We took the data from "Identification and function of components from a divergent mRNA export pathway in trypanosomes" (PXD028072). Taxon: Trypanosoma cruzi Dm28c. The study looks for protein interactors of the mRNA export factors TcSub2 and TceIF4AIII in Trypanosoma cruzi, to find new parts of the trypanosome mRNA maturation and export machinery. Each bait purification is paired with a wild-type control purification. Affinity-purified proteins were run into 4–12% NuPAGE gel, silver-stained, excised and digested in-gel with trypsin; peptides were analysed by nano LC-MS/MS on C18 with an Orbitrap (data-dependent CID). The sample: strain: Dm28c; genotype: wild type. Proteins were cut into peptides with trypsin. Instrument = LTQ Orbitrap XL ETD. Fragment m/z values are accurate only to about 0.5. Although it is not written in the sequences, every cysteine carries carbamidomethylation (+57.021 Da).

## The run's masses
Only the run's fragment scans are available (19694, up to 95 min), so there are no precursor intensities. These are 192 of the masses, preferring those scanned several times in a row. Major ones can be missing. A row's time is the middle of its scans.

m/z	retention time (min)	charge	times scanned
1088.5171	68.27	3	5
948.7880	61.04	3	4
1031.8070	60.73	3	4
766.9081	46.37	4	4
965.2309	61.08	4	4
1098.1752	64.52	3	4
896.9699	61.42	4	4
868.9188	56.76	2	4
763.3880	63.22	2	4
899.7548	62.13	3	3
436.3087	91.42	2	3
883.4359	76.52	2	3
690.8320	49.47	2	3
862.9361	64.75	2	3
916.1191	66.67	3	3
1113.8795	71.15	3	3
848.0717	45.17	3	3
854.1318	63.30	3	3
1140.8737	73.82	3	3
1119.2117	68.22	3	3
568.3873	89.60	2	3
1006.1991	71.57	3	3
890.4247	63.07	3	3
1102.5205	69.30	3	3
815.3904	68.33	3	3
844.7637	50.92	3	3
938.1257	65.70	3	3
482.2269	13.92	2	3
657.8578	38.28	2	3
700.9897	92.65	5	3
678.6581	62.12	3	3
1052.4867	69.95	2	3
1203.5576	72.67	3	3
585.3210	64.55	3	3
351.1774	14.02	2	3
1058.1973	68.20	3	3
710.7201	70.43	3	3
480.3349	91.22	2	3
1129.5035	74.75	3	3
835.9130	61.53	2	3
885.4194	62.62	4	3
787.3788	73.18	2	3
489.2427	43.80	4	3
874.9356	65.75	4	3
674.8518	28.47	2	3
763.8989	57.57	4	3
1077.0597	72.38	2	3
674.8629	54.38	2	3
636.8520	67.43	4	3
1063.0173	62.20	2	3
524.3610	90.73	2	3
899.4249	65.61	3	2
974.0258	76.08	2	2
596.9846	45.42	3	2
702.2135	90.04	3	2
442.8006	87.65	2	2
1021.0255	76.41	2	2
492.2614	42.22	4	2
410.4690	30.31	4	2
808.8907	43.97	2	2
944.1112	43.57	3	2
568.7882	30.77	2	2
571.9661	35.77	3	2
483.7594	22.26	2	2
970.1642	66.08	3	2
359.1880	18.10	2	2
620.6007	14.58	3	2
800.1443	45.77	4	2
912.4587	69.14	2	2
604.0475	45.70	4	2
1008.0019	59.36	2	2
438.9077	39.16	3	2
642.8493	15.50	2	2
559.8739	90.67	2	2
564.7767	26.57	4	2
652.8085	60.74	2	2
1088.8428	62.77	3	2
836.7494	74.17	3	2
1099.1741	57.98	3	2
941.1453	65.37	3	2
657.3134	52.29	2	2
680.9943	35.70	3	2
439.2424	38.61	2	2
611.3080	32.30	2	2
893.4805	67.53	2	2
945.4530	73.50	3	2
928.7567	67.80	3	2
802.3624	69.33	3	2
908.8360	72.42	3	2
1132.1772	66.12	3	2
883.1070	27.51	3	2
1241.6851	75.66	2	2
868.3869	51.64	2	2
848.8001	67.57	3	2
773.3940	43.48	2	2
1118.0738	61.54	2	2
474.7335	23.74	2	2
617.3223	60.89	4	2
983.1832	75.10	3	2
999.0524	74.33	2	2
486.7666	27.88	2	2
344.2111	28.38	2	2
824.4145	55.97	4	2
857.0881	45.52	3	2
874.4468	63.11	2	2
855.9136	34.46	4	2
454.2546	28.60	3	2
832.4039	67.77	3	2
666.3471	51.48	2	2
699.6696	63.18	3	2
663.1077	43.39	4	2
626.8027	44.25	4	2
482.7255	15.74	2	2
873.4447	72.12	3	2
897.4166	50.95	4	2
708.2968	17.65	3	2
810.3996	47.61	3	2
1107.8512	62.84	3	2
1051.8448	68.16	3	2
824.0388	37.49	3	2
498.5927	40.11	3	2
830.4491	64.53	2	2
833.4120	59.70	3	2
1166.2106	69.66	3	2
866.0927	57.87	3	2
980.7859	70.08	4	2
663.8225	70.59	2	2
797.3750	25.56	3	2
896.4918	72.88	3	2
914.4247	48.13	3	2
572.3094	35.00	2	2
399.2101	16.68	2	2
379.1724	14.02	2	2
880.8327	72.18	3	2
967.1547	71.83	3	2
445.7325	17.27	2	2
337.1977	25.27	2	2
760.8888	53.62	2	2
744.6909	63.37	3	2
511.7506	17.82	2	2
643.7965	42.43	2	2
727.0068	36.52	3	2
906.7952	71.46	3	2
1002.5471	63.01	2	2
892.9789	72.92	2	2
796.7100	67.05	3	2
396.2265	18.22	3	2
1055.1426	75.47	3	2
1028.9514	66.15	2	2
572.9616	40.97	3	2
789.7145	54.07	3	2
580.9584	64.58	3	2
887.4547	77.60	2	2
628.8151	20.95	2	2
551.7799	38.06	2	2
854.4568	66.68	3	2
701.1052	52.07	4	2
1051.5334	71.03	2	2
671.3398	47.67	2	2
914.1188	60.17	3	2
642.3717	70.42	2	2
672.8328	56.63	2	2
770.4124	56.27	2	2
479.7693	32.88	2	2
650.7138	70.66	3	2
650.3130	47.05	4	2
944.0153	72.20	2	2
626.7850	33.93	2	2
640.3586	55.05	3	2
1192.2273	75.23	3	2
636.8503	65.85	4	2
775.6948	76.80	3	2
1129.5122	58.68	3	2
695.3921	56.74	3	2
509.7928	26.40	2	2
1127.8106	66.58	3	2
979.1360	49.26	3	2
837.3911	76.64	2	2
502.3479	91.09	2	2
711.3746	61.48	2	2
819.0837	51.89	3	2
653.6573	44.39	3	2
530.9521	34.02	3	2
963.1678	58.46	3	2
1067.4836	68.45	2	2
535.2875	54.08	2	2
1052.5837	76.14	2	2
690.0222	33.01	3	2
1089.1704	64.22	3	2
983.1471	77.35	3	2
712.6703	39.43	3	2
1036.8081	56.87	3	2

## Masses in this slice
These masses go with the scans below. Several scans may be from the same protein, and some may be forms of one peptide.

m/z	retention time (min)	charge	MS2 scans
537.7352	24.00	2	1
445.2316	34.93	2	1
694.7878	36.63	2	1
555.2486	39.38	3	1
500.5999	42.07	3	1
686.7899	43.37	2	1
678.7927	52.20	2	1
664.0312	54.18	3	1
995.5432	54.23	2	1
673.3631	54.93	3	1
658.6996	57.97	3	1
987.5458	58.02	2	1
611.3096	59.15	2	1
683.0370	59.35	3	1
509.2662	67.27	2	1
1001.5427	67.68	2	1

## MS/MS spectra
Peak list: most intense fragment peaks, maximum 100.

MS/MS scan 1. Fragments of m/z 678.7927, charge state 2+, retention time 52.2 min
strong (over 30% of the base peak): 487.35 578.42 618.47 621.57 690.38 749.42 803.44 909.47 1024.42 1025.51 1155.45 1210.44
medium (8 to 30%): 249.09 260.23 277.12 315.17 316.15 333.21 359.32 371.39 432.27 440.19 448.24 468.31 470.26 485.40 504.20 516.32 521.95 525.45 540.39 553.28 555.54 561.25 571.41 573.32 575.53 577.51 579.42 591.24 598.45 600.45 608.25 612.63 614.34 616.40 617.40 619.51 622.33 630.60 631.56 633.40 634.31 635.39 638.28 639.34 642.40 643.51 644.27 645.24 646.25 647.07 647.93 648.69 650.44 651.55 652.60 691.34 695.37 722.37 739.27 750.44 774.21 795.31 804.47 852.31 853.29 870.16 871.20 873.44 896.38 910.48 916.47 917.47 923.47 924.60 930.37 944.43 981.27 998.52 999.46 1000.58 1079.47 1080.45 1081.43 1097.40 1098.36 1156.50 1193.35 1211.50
Labelled peaks: y2 = 260.23, b3-H2O = 315.17, b3-NH3 = 316.15, b3 = 333.21, y3 = 359.32, b4 = 448.24, y4-NH3 = 470.26, y4 = 487.35, y9++ = 578.42, b5 = 608.25, y5 = 618.47, y5 M+1 = 619.51, b6 = 739.27, y6 = 749.42, y6 M+1 = 750.44, b7-NH3 = 853.29, y7 = 909.47, y7 M+1 = 910.48, b8-NH3 = 981.27, y8 = 1024.42, y8 M+1 = 1025.51, b9 = 1097.40, b9 M+1 = 1098.36, y9 = 1155.45, y9 M+1 = 1156.50, b10 = 1210.44, b10 M+1 = 1211.50
Proposed peptide: NSMDCMMQVIK 99%

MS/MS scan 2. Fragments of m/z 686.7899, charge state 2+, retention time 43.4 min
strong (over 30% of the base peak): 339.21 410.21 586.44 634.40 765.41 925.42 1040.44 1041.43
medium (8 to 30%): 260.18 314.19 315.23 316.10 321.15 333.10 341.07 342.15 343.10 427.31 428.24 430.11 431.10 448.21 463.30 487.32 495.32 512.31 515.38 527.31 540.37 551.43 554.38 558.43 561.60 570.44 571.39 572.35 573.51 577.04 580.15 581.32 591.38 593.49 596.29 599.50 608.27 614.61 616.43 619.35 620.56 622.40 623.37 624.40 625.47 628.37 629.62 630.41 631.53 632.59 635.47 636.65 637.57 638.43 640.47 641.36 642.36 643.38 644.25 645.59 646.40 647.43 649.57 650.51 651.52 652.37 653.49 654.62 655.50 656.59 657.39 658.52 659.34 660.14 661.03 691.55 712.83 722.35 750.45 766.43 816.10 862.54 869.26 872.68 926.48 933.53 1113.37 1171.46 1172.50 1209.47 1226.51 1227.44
Against scan 1, this peptide measures about 15.99 Da heavier. Shared peaks include scan 1's b3, b4, b5, y2 and y4. Shifted by that mass: that scan's b9 to 1113.37, b10 to 1226.51, y5 to 634.40, y6 to 765.41, y7 to 925.42.
Labelled peaks: y2 = 260.18, b3 = 333.10, b4-H2O = 430.11, b4-NH3 = 431.10, b4 = 448.21, y4 = 487.32, y9++ = 586.44, b5 = 608.27, y5 = 634.40, y5 M+1 = 635.47, y6 = 765.41, y6 M+1 = 766.43, b7-NH3 = 869.26, y7 = 925.42, y7 M+1 = 926.48, y8 = 1040.44, y8 M+1 = 1041.43, b9 = 1113.37, y9 = 1171.46, y9 M+1 = 1172.50, b10-NH3 = 1209.47, b10 = 1226.51, b10 M+1 = 1227.44
Proposed peptide: NSMDCMM[Oxidation]QVIK 98%

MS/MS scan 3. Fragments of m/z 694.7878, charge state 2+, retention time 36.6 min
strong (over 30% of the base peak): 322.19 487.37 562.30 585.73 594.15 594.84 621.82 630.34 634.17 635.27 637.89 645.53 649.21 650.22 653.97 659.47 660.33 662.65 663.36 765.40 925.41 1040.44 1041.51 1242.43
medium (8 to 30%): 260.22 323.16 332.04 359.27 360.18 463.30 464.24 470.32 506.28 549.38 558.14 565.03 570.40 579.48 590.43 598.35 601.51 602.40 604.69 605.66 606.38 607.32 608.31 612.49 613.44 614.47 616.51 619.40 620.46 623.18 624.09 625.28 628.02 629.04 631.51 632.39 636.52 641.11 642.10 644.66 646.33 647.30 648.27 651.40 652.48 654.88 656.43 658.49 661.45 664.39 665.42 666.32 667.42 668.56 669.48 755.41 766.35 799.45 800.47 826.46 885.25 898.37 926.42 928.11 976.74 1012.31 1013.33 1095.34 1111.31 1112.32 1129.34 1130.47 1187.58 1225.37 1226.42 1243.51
Compared with scan 2, this peptide measures about 16.00 Da heavier. Shared peaks include that scan's y2, y4, y5, y6, y7 and y8. Shifted by that mass, divided by the ion's charge: that scan's b4 to 464.24, b9 to 1129.34, b10 to 1242.43, y9 to 1187.58, y9++ to 594.15.
Labelled peaks: y2 = 260.22, b3-NH3 = 332.04, y3 = 359.27, y7++ = 463.30, b4 = 464.24, y4-NH3 = 470.32, y4 = 487.37, y9++ = 594.15, y5 = 634.17, y5 M+1 = 635.27, y10++ = 637.89, y6 = 765.40, y6 M+1 = 766.35, b7-NH3 = 885.25, y7 = 925.41, y7 M+1 = 926.42, b8-H2O = 1012.31, y8 = 1040.44, y8 M+1 = 1041.51, b9-H2O = 1111.31, b9-NH3 = 1112.32, b9 = 1129.34, b9 M+1 = 1130.47, y9 = 1187.58, b10-NH3 = 1225.37, b10-NH3 M+1 = 1226.42, b10 = 1242.43, b10 M+1 = 1243.51
Proposed peptide: NSM[Oxidation]DCMM[Oxidation]QVIK 95%

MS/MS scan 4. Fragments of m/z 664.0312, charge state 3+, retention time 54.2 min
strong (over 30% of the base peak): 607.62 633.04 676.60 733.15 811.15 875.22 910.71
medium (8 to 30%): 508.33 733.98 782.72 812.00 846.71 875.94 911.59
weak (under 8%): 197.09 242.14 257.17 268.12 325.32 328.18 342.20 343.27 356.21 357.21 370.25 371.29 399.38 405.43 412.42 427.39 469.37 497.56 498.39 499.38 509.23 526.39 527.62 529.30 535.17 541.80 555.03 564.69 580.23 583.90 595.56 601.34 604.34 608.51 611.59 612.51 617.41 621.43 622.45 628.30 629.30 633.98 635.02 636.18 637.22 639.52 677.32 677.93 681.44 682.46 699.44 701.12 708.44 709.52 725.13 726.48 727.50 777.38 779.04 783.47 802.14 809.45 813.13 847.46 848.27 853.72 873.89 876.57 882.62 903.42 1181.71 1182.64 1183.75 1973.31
Labelled peaks: y2-NH3 = 257.17, a5 = 342.20, b5 = 370.25, b5 M+1 = 371.29, y6++ = 405.43, b6 = 427.39, a7 = 498.39, b7-H2O = 508.33, b7-H2O M+1 = 509.23, b7 = 526.39, y9++ = 555.03, y16+++ = 564.69, y17+++ = 583.90, y10++ = 604.34, y18+++ = 607.62, b8-H2O = 621.43, b8-H2O M+1 = 622.45, y11++ = 633.04, y12++ = 676.60, y5 = 681.44, y5 M+1 = 682.46, b9-H2O = 708.44, b9-H2O M+1 = 709.52, b9 = 726.48, b9 M+1 = 727.50, y13++ = 733.15, y14++ = 782.72, b10 = 783.47, y15++ = 811.15, y16++ = 846.71, y17++ = 875.22, b11 = 882.62, y18++ = 910.71, b14 = 1181.71
Proposed peptide: GIAGAGVLSGVDALKPM[Oxidation]YVR 99%

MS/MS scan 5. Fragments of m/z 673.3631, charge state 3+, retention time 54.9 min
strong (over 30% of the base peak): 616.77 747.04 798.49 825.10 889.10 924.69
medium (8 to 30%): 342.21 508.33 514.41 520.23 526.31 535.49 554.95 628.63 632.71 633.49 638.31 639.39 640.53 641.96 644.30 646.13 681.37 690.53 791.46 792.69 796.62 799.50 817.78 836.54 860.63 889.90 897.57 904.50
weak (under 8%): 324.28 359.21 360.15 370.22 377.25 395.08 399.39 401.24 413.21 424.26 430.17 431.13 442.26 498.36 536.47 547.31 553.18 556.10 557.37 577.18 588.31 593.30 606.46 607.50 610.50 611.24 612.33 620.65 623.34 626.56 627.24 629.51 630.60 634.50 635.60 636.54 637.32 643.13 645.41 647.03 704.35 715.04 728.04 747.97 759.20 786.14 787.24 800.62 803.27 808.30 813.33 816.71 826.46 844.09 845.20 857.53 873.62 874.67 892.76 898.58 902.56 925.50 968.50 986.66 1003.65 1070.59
Compared with scan 4, this peptide measures about 28.00 Da heavier. The peaks in common include that scan's b5, b7, y5, y9++ and y11++. Moved by the same mass, divided by the ion's charge: that scan's y12++ to 690.53, y13++ to 747.04, y14++ to 796.62, y15++ to 825.10, y16++ to 860.63.
Labelled peaks: a5 = 342.21, b5 = 370.22, b7-H2O = 508.33, b7 = 526.31, y9++ = 554.95, y18+++ = 616.77, y11++ = 632.71, y5 = 681.37, y12++ = 690.53, y13++ = 747.04, b17++ or y6-H2O = 791.46, y14++ = 796.62, y15++ = 825.10, y16++ = 860.63, y17++ = 889.10, y7-H2O = 904.50, y18++ = 924.69
Proposed peptide: GIAGAGVLS[Formyl]GVDALKPM[Oxidation]YVR 85%

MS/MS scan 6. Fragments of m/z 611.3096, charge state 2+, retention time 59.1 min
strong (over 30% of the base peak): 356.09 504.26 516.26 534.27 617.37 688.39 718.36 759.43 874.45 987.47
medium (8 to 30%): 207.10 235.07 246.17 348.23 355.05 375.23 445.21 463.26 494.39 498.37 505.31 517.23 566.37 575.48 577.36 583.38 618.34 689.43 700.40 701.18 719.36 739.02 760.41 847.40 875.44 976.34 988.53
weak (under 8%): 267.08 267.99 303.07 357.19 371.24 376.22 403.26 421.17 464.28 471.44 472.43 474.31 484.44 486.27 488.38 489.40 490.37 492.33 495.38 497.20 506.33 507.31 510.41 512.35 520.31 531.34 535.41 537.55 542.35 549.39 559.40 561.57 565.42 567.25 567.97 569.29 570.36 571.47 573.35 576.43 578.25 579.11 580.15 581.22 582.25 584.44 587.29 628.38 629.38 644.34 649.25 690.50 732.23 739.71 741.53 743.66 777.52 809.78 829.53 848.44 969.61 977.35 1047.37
Labelled peaks: a2 = 207.10, b2 = 235.07, y2 = 246.17, b3 = 348.23, y3 = 375.23, y3 M+1 = 376.22, b4-H2O = 445.21, b4 = 463.26, b4 M+1 = 464.28, y4-H2O = 486.27, y9++ = 494.39, y4 = 504.26, y4 M+1 = 505.31, b5-H2O = 516.26, b5-H2O M+1 = 517.23, b5 = 534.27, b5 M+1 = 535.41, a6 = 577.36, b6-H2O = 587.29, y5 = 617.37, y5 M+1 = 618.34, y6 = 688.39, y6 M+1 = 689.43, b7-H2O = 700.40, b7 = 718.36, b7 M+1 = 719.36, y7 = 759.43, y7 M+1 = 760.41, b8 = 847.40, b8 M+1 = 848.44, y8 = 874.45, y8 M+1 = 875.44, y9-H2O = 969.61, b9 = 976.34, b9 M+1 = 977.35, y9 = 987.47, y9 M+1 = 988.53
Proposed peptide: SFLDAALEEAR 99%

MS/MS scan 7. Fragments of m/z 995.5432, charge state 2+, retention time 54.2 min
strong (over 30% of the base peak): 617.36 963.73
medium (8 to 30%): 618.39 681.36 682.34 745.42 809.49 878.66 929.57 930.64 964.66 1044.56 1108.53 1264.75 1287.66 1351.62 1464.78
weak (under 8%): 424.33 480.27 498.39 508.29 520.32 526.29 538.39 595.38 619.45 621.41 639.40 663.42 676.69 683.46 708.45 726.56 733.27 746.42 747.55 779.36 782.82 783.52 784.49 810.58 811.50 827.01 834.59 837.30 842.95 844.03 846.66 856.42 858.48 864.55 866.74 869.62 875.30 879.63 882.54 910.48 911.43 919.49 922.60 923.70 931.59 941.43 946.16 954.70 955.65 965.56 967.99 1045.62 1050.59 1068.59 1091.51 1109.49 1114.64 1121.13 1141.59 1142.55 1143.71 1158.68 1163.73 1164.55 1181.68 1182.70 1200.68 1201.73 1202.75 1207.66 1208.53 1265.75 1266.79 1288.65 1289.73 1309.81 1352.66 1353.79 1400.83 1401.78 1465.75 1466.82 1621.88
Same neutral mass as scan 4, in a different charge state and at about the same time. Recurring here: scan 4's b7, b9, b10, b11, b14 and y5.
Labelled peaks: a7 = 498.39, b7-H2O = 508.29, b7 = 526.29, b8-H2O = 621.41, b8 = 639.40, y5-H2O = 663.42, y5 = 681.36, y5 M+1 = 682.34, b9-H2O = 708.45, b9 = 726.56, b10 = 783.52, y6 = 809.49, y6 M+1 = 810.58, b11-H2O = 864.55, b11 = 882.54, y7 = 922.60, b13-H2O = 1050.59, b13 = 1068.59, y9 = 1108.53, y9 M+1 = 1109.49, b14-H2O = 1163.73, b14-H2O M+1 = 1164.55, b14 = 1181.68, b14 M+1 = 1182.70, y10 = 1207.66, y11 = 1264.75, y11 M+1 = 1265.75, b15 = 1309.81, y12 = 1351.62, y12 M+1 = 1352.66, y13 = 1464.78, y13 M+1 = 1465.75
Proposed peptide: GIAGAGVLSGVDALKPM[Oxidation]YVR 99%

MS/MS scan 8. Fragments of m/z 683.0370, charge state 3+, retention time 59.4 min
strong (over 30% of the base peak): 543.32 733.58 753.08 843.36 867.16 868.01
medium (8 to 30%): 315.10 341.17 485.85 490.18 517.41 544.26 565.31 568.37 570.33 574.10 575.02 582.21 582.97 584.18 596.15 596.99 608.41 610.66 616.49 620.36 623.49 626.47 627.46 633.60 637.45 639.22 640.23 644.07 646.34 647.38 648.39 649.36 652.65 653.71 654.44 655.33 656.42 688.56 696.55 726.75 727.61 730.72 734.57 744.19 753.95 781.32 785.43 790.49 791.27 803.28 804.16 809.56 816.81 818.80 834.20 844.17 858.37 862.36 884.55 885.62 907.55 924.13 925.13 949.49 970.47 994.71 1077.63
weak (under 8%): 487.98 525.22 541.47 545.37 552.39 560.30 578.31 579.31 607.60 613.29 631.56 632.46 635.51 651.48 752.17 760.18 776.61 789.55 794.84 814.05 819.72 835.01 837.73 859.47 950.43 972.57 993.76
Labelled peaks: b3 = 315.10, y5-H2O = 525.22, y5 = 543.32, y5 M+1 = 544.26, b6 or b11++ = 582.21, y6 = 656.42, b13++ = 696.55, y13++ = 733.58, b14++ = 753.08, y7 = 785.43, b16-H2O++ or b16-NH3++ = 843.36, y16++ = 867.16, y8 = 884.55, y17++ = 924.13
Proposed peptide: AENPGLPTHFVVELPTGIR 95%

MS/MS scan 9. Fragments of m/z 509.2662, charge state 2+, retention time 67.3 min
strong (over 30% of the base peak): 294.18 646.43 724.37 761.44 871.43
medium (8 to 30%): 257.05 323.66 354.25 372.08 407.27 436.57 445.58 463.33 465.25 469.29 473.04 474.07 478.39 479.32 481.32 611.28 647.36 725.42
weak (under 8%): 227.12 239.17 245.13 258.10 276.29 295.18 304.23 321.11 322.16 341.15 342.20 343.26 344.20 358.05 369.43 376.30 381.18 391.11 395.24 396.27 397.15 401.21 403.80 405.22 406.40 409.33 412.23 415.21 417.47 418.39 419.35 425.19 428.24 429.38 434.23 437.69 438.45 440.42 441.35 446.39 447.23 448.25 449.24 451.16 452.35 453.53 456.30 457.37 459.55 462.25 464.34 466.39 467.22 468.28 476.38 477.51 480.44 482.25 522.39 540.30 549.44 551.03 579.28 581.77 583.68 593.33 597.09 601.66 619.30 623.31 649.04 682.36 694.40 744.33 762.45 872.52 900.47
Labelled peaks: y6++ = 323.66, b3-H2O = 354.25, b3 = 372.08, y3 = 407.27, b4 = 469.29, y4 = 478.39, b5-H2O = 522.39, b5 = 540.30, b6-H2O = 593.33, b6 = 611.28, y6 = 646.43, y6 M+1 = 647.36, b7-H2O = 694.40
Proposed peptide: NRTPAATMR 90%

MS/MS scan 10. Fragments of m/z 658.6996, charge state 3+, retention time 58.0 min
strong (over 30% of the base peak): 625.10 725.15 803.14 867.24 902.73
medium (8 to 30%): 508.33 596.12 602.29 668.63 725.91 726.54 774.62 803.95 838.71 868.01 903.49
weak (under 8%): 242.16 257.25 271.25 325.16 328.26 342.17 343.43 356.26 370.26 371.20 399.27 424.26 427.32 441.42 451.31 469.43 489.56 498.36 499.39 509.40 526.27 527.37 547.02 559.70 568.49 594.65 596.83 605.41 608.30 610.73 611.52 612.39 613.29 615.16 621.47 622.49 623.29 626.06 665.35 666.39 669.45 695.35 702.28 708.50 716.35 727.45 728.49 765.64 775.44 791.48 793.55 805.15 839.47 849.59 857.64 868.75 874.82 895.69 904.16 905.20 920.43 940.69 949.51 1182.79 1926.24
Against scan 4, the neutral mass is about 15.99 Da lighter. Recurring here: scan 4's b5, b7 and b9. Moved by the same mass, divided by the ion's charge: that scan's y5 to 665.35, y9++ to 547.02, y11++ to 625.10, y12++ to 668.63, y13++ to 725.15.
Labelled peaks: b3 = 242.16, a5 = 342.17, b5 = 370.26, b5 M+1 = 371.20, y8++ = 489.56, b7-H2O = 508.33, b7-H2O M+1 = 509.40, b7 = 526.27, b7 M+1 = 527.37, y9++ = 547.02, y10++ or y18-H2O+++ = 596.12, y18+++ = 602.29, b8-H2O = 621.47, b8-H2O M+1 = 622.49, y11++ = 625.10, y5 = 665.35, y5 M+1 = 666.39, y12++ = 668.63, b9-H2O = 708.50, y13++ = 725.15, b9 = 726.54, b9 M+1 = 727.45, y14++ = 774.62, y15++ = 803.14, y16++ = 838.71, y17++ = 867.24, y18++ = 902.73
Proposed peptide: GIAGAGVLSGVDALKPMYVR 99%

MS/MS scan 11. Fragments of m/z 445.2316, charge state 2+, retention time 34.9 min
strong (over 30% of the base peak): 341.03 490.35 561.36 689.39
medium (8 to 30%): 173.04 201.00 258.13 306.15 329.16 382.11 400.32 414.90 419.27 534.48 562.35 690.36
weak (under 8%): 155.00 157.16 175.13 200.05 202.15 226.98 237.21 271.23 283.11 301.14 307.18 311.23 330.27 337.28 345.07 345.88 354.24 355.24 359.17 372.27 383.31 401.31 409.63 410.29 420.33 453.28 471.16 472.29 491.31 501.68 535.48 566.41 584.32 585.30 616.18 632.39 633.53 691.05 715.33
Labelled peaks: a2 = 173.04, y1 = 175.13, b2 = 201.00, b3 = 258.13, a4 = 301.14, y2 = 306.15, b4-H2O = 311.23, b4 = 329.16, a5 = 372.27, b5-H2O = 382.11, b5-H2O M+1 = 383.31, b5 = 400.32, y3 = 419.27, y3 M+1 = 420.33, b6-H2O = 453.28, b6 = 471.16, y4 = 490.35, y4 M+1 = 491.31, y5 = 561.36, y5 M+1 = 562.35, b7 = 584.32, b7 M+1 = 585.30, y6 = 632.39, y6 M+1 = 633.53, y7 = 689.39, y7 M+1 = 690.36, b8 = 715.33
Proposed peptide: AEGAAALMR 99%

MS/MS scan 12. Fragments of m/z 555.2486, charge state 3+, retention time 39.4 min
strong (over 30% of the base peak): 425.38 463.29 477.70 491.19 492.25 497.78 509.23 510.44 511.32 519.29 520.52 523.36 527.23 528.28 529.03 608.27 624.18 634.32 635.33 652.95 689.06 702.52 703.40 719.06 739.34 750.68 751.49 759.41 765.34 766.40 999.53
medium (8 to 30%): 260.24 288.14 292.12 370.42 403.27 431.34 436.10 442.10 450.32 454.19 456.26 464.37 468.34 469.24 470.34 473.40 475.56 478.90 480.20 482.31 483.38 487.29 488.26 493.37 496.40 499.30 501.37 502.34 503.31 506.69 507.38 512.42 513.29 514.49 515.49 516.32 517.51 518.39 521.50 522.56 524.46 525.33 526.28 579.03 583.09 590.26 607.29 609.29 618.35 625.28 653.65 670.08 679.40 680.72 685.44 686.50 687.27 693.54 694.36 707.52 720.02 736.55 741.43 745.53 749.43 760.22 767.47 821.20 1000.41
Compared with scan 3, this peptide measures about 275.16 Da heavier. Shared peaks include scan 3's y2, y4, y5, y6 and y7++. Shifted by that mass: scan 3's b4 to 739.34 (b6 here).
Labelled peaks: y2 = 260.24, b2 = 292.12, b6++ = 370.42, b7++ = 450.32, y7++ = 463.29, y4 = 487.29, b5 = 624.18, b5 M+1 = 625.28, y5 = 634.32, y5 M+1 = 635.33, b6 = 739.34, b12++ = 759.41, y6 = 765.34, y6 M+1 = 766.40
Proposed peptide: YKNSMDCMM[Oxidation]QVIK 60%; else YKNSMDCM[Oxidation]MQVIK 40%
These differ only in where the modification sits.

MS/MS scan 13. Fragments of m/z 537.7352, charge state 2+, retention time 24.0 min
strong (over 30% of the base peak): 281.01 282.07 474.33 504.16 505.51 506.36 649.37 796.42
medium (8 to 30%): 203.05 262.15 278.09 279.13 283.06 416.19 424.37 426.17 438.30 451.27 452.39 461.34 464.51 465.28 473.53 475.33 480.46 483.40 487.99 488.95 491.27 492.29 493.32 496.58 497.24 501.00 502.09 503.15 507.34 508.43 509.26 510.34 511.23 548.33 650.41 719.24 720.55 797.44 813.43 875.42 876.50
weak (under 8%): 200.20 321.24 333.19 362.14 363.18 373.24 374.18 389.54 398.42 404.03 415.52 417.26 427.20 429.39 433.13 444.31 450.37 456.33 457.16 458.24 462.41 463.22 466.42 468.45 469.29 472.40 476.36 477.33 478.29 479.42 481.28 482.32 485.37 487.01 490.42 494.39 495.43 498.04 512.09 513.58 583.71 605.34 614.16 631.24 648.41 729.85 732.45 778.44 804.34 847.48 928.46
Labelled peaks: b2 = 279.13, y3 = 333.19, b3 = 426.17, b3 M+1 = 427.20, y5-NH3 = 444.31, y5 = 461.34, b4-H2O = 509.26, y6 = 548.33, b5 = 614.16, y7 = 649.37, y7 M+1 = 650.41, y8-H2O = 778.44, y8 = 796.42, y8 M+1 = 797.44, b9 = 928.46
Proposed peptide: MM[Oxidation]M[Oxidation]TSGASVK 70%; else M[Oxidation]MM[Oxidation]TSGASVK 15%
These differ only in where the modification sits.

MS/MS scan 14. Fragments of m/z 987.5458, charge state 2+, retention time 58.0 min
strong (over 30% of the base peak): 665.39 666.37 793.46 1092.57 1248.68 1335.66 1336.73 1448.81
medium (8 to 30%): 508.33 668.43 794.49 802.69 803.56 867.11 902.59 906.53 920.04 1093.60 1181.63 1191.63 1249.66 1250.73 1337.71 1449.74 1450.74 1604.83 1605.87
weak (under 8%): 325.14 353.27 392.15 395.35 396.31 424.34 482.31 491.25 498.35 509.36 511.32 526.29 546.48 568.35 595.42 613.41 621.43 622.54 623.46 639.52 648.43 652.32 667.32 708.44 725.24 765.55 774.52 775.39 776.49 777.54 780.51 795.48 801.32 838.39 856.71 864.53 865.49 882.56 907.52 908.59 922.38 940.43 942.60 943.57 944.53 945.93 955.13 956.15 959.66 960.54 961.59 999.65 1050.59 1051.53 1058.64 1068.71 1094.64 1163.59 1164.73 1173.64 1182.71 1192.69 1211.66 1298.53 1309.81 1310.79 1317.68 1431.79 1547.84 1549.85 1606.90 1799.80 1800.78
Same neutral mass as scan 10, at another charge and at about the same time. Shared peaks include scan 10's b7, y5, y12++, y14++, y17++ and y18++.
Labelled peaks: a7 = 498.35, b7-H2O = 508.33, b7 = 526.29, y4 = 568.35, b8-H2O = 621.43, b8 = 639.52, y5 = 665.39, y5 M+1 = 666.37, y12++ = 668.43, b9-H2O = 708.44, y14++ = 774.52, y6 = 793.46, y6 M+1 = 794.49, b11-H2O = 864.53, b11-H2O M+1 = 865.49, y17++ = 867.11, b11 = 882.56, y18++ = 902.59, y7 = 906.53, y7 M+1 = 907.52, y8-NH3 = 960.54, y8-NH3 M+1 = 961.59, b13-H2O = 1050.59, b13-H2O M+1 = 1051.53, b13 = 1068.71, y9 = 1092.57, y9 M+1 = 1093.60, b14-H2O = 1163.59, b14-H2O M+1 = 1164.73, y10-H2O = 1173.64, b14 = 1181.63, b14 M+1 = 1182.71, y10 = 1191.63, y10 M+1 = 1192.69, y11 = 1248.68, y11 M+1 = 1249.66, b15 = 1309.81, b15 M+1 = 1310.79, y12-H2O = 1317.68, y12 = 1335.66, y12 M+1 = 1336.73, y13-NH3 = 1431.79, y13 = 1448.81, y13 M+1 = 1449.74, y14 = 1547.84, y15 = 1604.83, y15 M+1 = 1605.87
Proposed peptide: GIAGAGVLSGVDALKPMYVR 99%

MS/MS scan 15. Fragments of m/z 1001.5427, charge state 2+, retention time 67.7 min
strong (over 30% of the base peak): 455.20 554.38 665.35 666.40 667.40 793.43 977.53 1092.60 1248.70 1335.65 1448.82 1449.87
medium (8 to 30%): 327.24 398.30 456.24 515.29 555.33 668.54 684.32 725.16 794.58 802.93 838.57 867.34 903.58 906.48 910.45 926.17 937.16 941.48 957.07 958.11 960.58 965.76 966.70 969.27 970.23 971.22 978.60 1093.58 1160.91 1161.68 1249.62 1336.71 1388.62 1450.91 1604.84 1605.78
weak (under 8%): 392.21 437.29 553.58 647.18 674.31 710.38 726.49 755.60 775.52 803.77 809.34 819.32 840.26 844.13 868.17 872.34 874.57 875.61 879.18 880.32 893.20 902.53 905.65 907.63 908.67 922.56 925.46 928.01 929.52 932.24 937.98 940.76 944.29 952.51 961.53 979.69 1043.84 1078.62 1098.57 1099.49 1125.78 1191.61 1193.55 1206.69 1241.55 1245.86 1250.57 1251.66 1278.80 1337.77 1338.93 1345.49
Against scan 14, the neutral mass is about 27.99 Da heavier. The peaks in common include scan 14's y6, y7, y9, y11, y12, y13, y15 and y18++. Moved by the same mass: that scan's b7 to 554.38, b11 to 910.45, b15 to 1337.77.
Labelled peaks: b4 = 327.24, b5 = 398.30, b6 = 455.20, b6 M+1 = 456.24, b7 = 554.38, b7 M+1 = 555.33, y5 = 665.35, y5 M+1 = 666.40, y13++ = 725.16, a9 = 726.49, y6-H2O = 775.52, y6 = 793.43, y6 M+1 = 794.58, y15++ = 802.93, y16++ = 838.57, y18++ = 902.53, y7 = 906.48, y7 M+1 = 907.63, b11 = 910.45, y8-NH3 = 960.58, y8-NH3 M+1 = 961.53, y8 = 977.53, y8 M+1 = 978.60, b13-H2O = 1078.62, y9 = 1092.60, y9 M+1 = 1093.58, y11 = 1248.70, y11 M+1 = 1249.62, y12 = 1335.65, y12 M+1 = 1336.71, b15 = 1337.77, b15 M+1 = 1338.93, y13 = 1448.82, y13 M+1 = 1449.87, y15 = 1604.84
Proposed peptide: [Formyl]-GIAGAGVLSGVDALKPMYVR 90%

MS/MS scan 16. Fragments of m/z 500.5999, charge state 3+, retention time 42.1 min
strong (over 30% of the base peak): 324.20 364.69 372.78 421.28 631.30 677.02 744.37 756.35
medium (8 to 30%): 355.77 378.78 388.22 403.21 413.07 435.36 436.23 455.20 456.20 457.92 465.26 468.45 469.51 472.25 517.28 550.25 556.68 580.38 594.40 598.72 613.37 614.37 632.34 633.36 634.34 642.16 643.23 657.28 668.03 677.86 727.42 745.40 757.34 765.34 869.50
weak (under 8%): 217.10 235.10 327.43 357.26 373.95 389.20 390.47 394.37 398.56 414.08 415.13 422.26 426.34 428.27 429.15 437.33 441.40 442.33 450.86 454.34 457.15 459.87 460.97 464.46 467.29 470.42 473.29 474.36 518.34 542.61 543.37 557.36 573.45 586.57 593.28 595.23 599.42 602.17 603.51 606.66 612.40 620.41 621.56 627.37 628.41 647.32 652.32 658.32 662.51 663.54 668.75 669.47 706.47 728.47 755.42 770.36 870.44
Labelled peaks: y6++ = 372.78, b7++ = 378.78, y3 = 388.22, y3 M+1 = 389.20, b8++ = 435.36, y4 = 517.28, y4 M+1 = 518.34, b10++ = 556.68, b11++ or y5-H2O = 613.37, y5 = 631.30, y5 M+1 = 632.34, b6 = 657.28, b6 M+1 = 658.32, y6-NH3 = 727.42, y6-NH3 M+1 = 728.47, y6 = 744.37, y6 M+1 = 745.40, b7 = 756.35, b7 M+1 = 757.34, b8 = 869.50, b8 M+1 = 870.44
Proposed peptide: YIHDAGVLNEIQK 99%

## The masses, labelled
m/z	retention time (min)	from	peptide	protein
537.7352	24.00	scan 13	MM[Oxidation]M[Oxidation]TSGASVK (site uncertain)	ADP/ATP translocase (V5BWX9)
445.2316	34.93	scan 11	AEGAAALMR	ADP/ATP translocase (V5BWX9)
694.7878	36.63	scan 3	NSM[Oxidation]DCMM[Oxidation]QVIK	ADP/ATP translocase (V5BWX9)
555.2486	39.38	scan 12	YKNSMDCMM[Oxidation]QVIK (site uncertain)	ADP/ATP translocase (V5BWX9)
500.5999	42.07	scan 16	YIHDAGVLNEIQK	Putative retrotransposon hot spot protein (RHS,) (A0A2V2UPC8)
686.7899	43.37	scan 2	NSMDCMM[Oxidation]QVIK	ADP/ATP translocase (V5BWX9)
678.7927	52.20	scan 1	NSMDCMMQVIK	ADP/ATP translocase (V5BWX9)
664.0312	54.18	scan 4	GIAGAGVLSGVDALKPM[Oxidation]YVR	ADP/ATP translocase (V5BWX9)
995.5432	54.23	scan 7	GIAGAGVLSGVDALKPM[Oxidation]YVR	ADP/ATP translocase (V5BWX9)
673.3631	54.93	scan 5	GIAGAGVLS[Formyl]GVDALKPM[Oxidation]YVR	ADP/ATP translocase (V5BWX9)
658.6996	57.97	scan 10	GIAGAGVLSGVDALKPMYVR	ADP/ATP translocase (V5BWX9)
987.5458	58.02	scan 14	GIAGAGVLSGVDALKPMYVR	ADP/ATP translocase (V5BWX9)
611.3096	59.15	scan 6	SFLDAALEEAR	Putative retrotransposon hot spot protein (RHS,) (A0A2V2UPC8)
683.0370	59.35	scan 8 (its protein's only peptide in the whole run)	AENPGLPTHFVVELPTGIR	DNA-directed DNA polymerase (V5BDX7) (rests on one peptide)
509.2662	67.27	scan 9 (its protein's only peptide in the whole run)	NRTPAATMR	TATA box-binding protein-like 1 (A0A2V2VUQ4) (rests on one peptide)
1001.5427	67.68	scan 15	[Formyl]-GIAGAGVLSGVDALKPMYVR	ADP/ATP translocase (V5BWX9)

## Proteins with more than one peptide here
- Scans 1, 2, 3, 4, 5, 7, 10, 11, 12, 13, 14 and 15: 5 peptides of ADP/ATP translocase (TCDM_00508, V5BWX9). These scans cover residues 242-273 and 282-301 of its 314 residues.
- Scans 6 and 16: 2 peptides of Putative retrotransposon hot spot protein (RHS,) (C4B63_250g24, A0A2V2UPC8). These scans cover residues 200-212 and 264-274 of its 327 residues.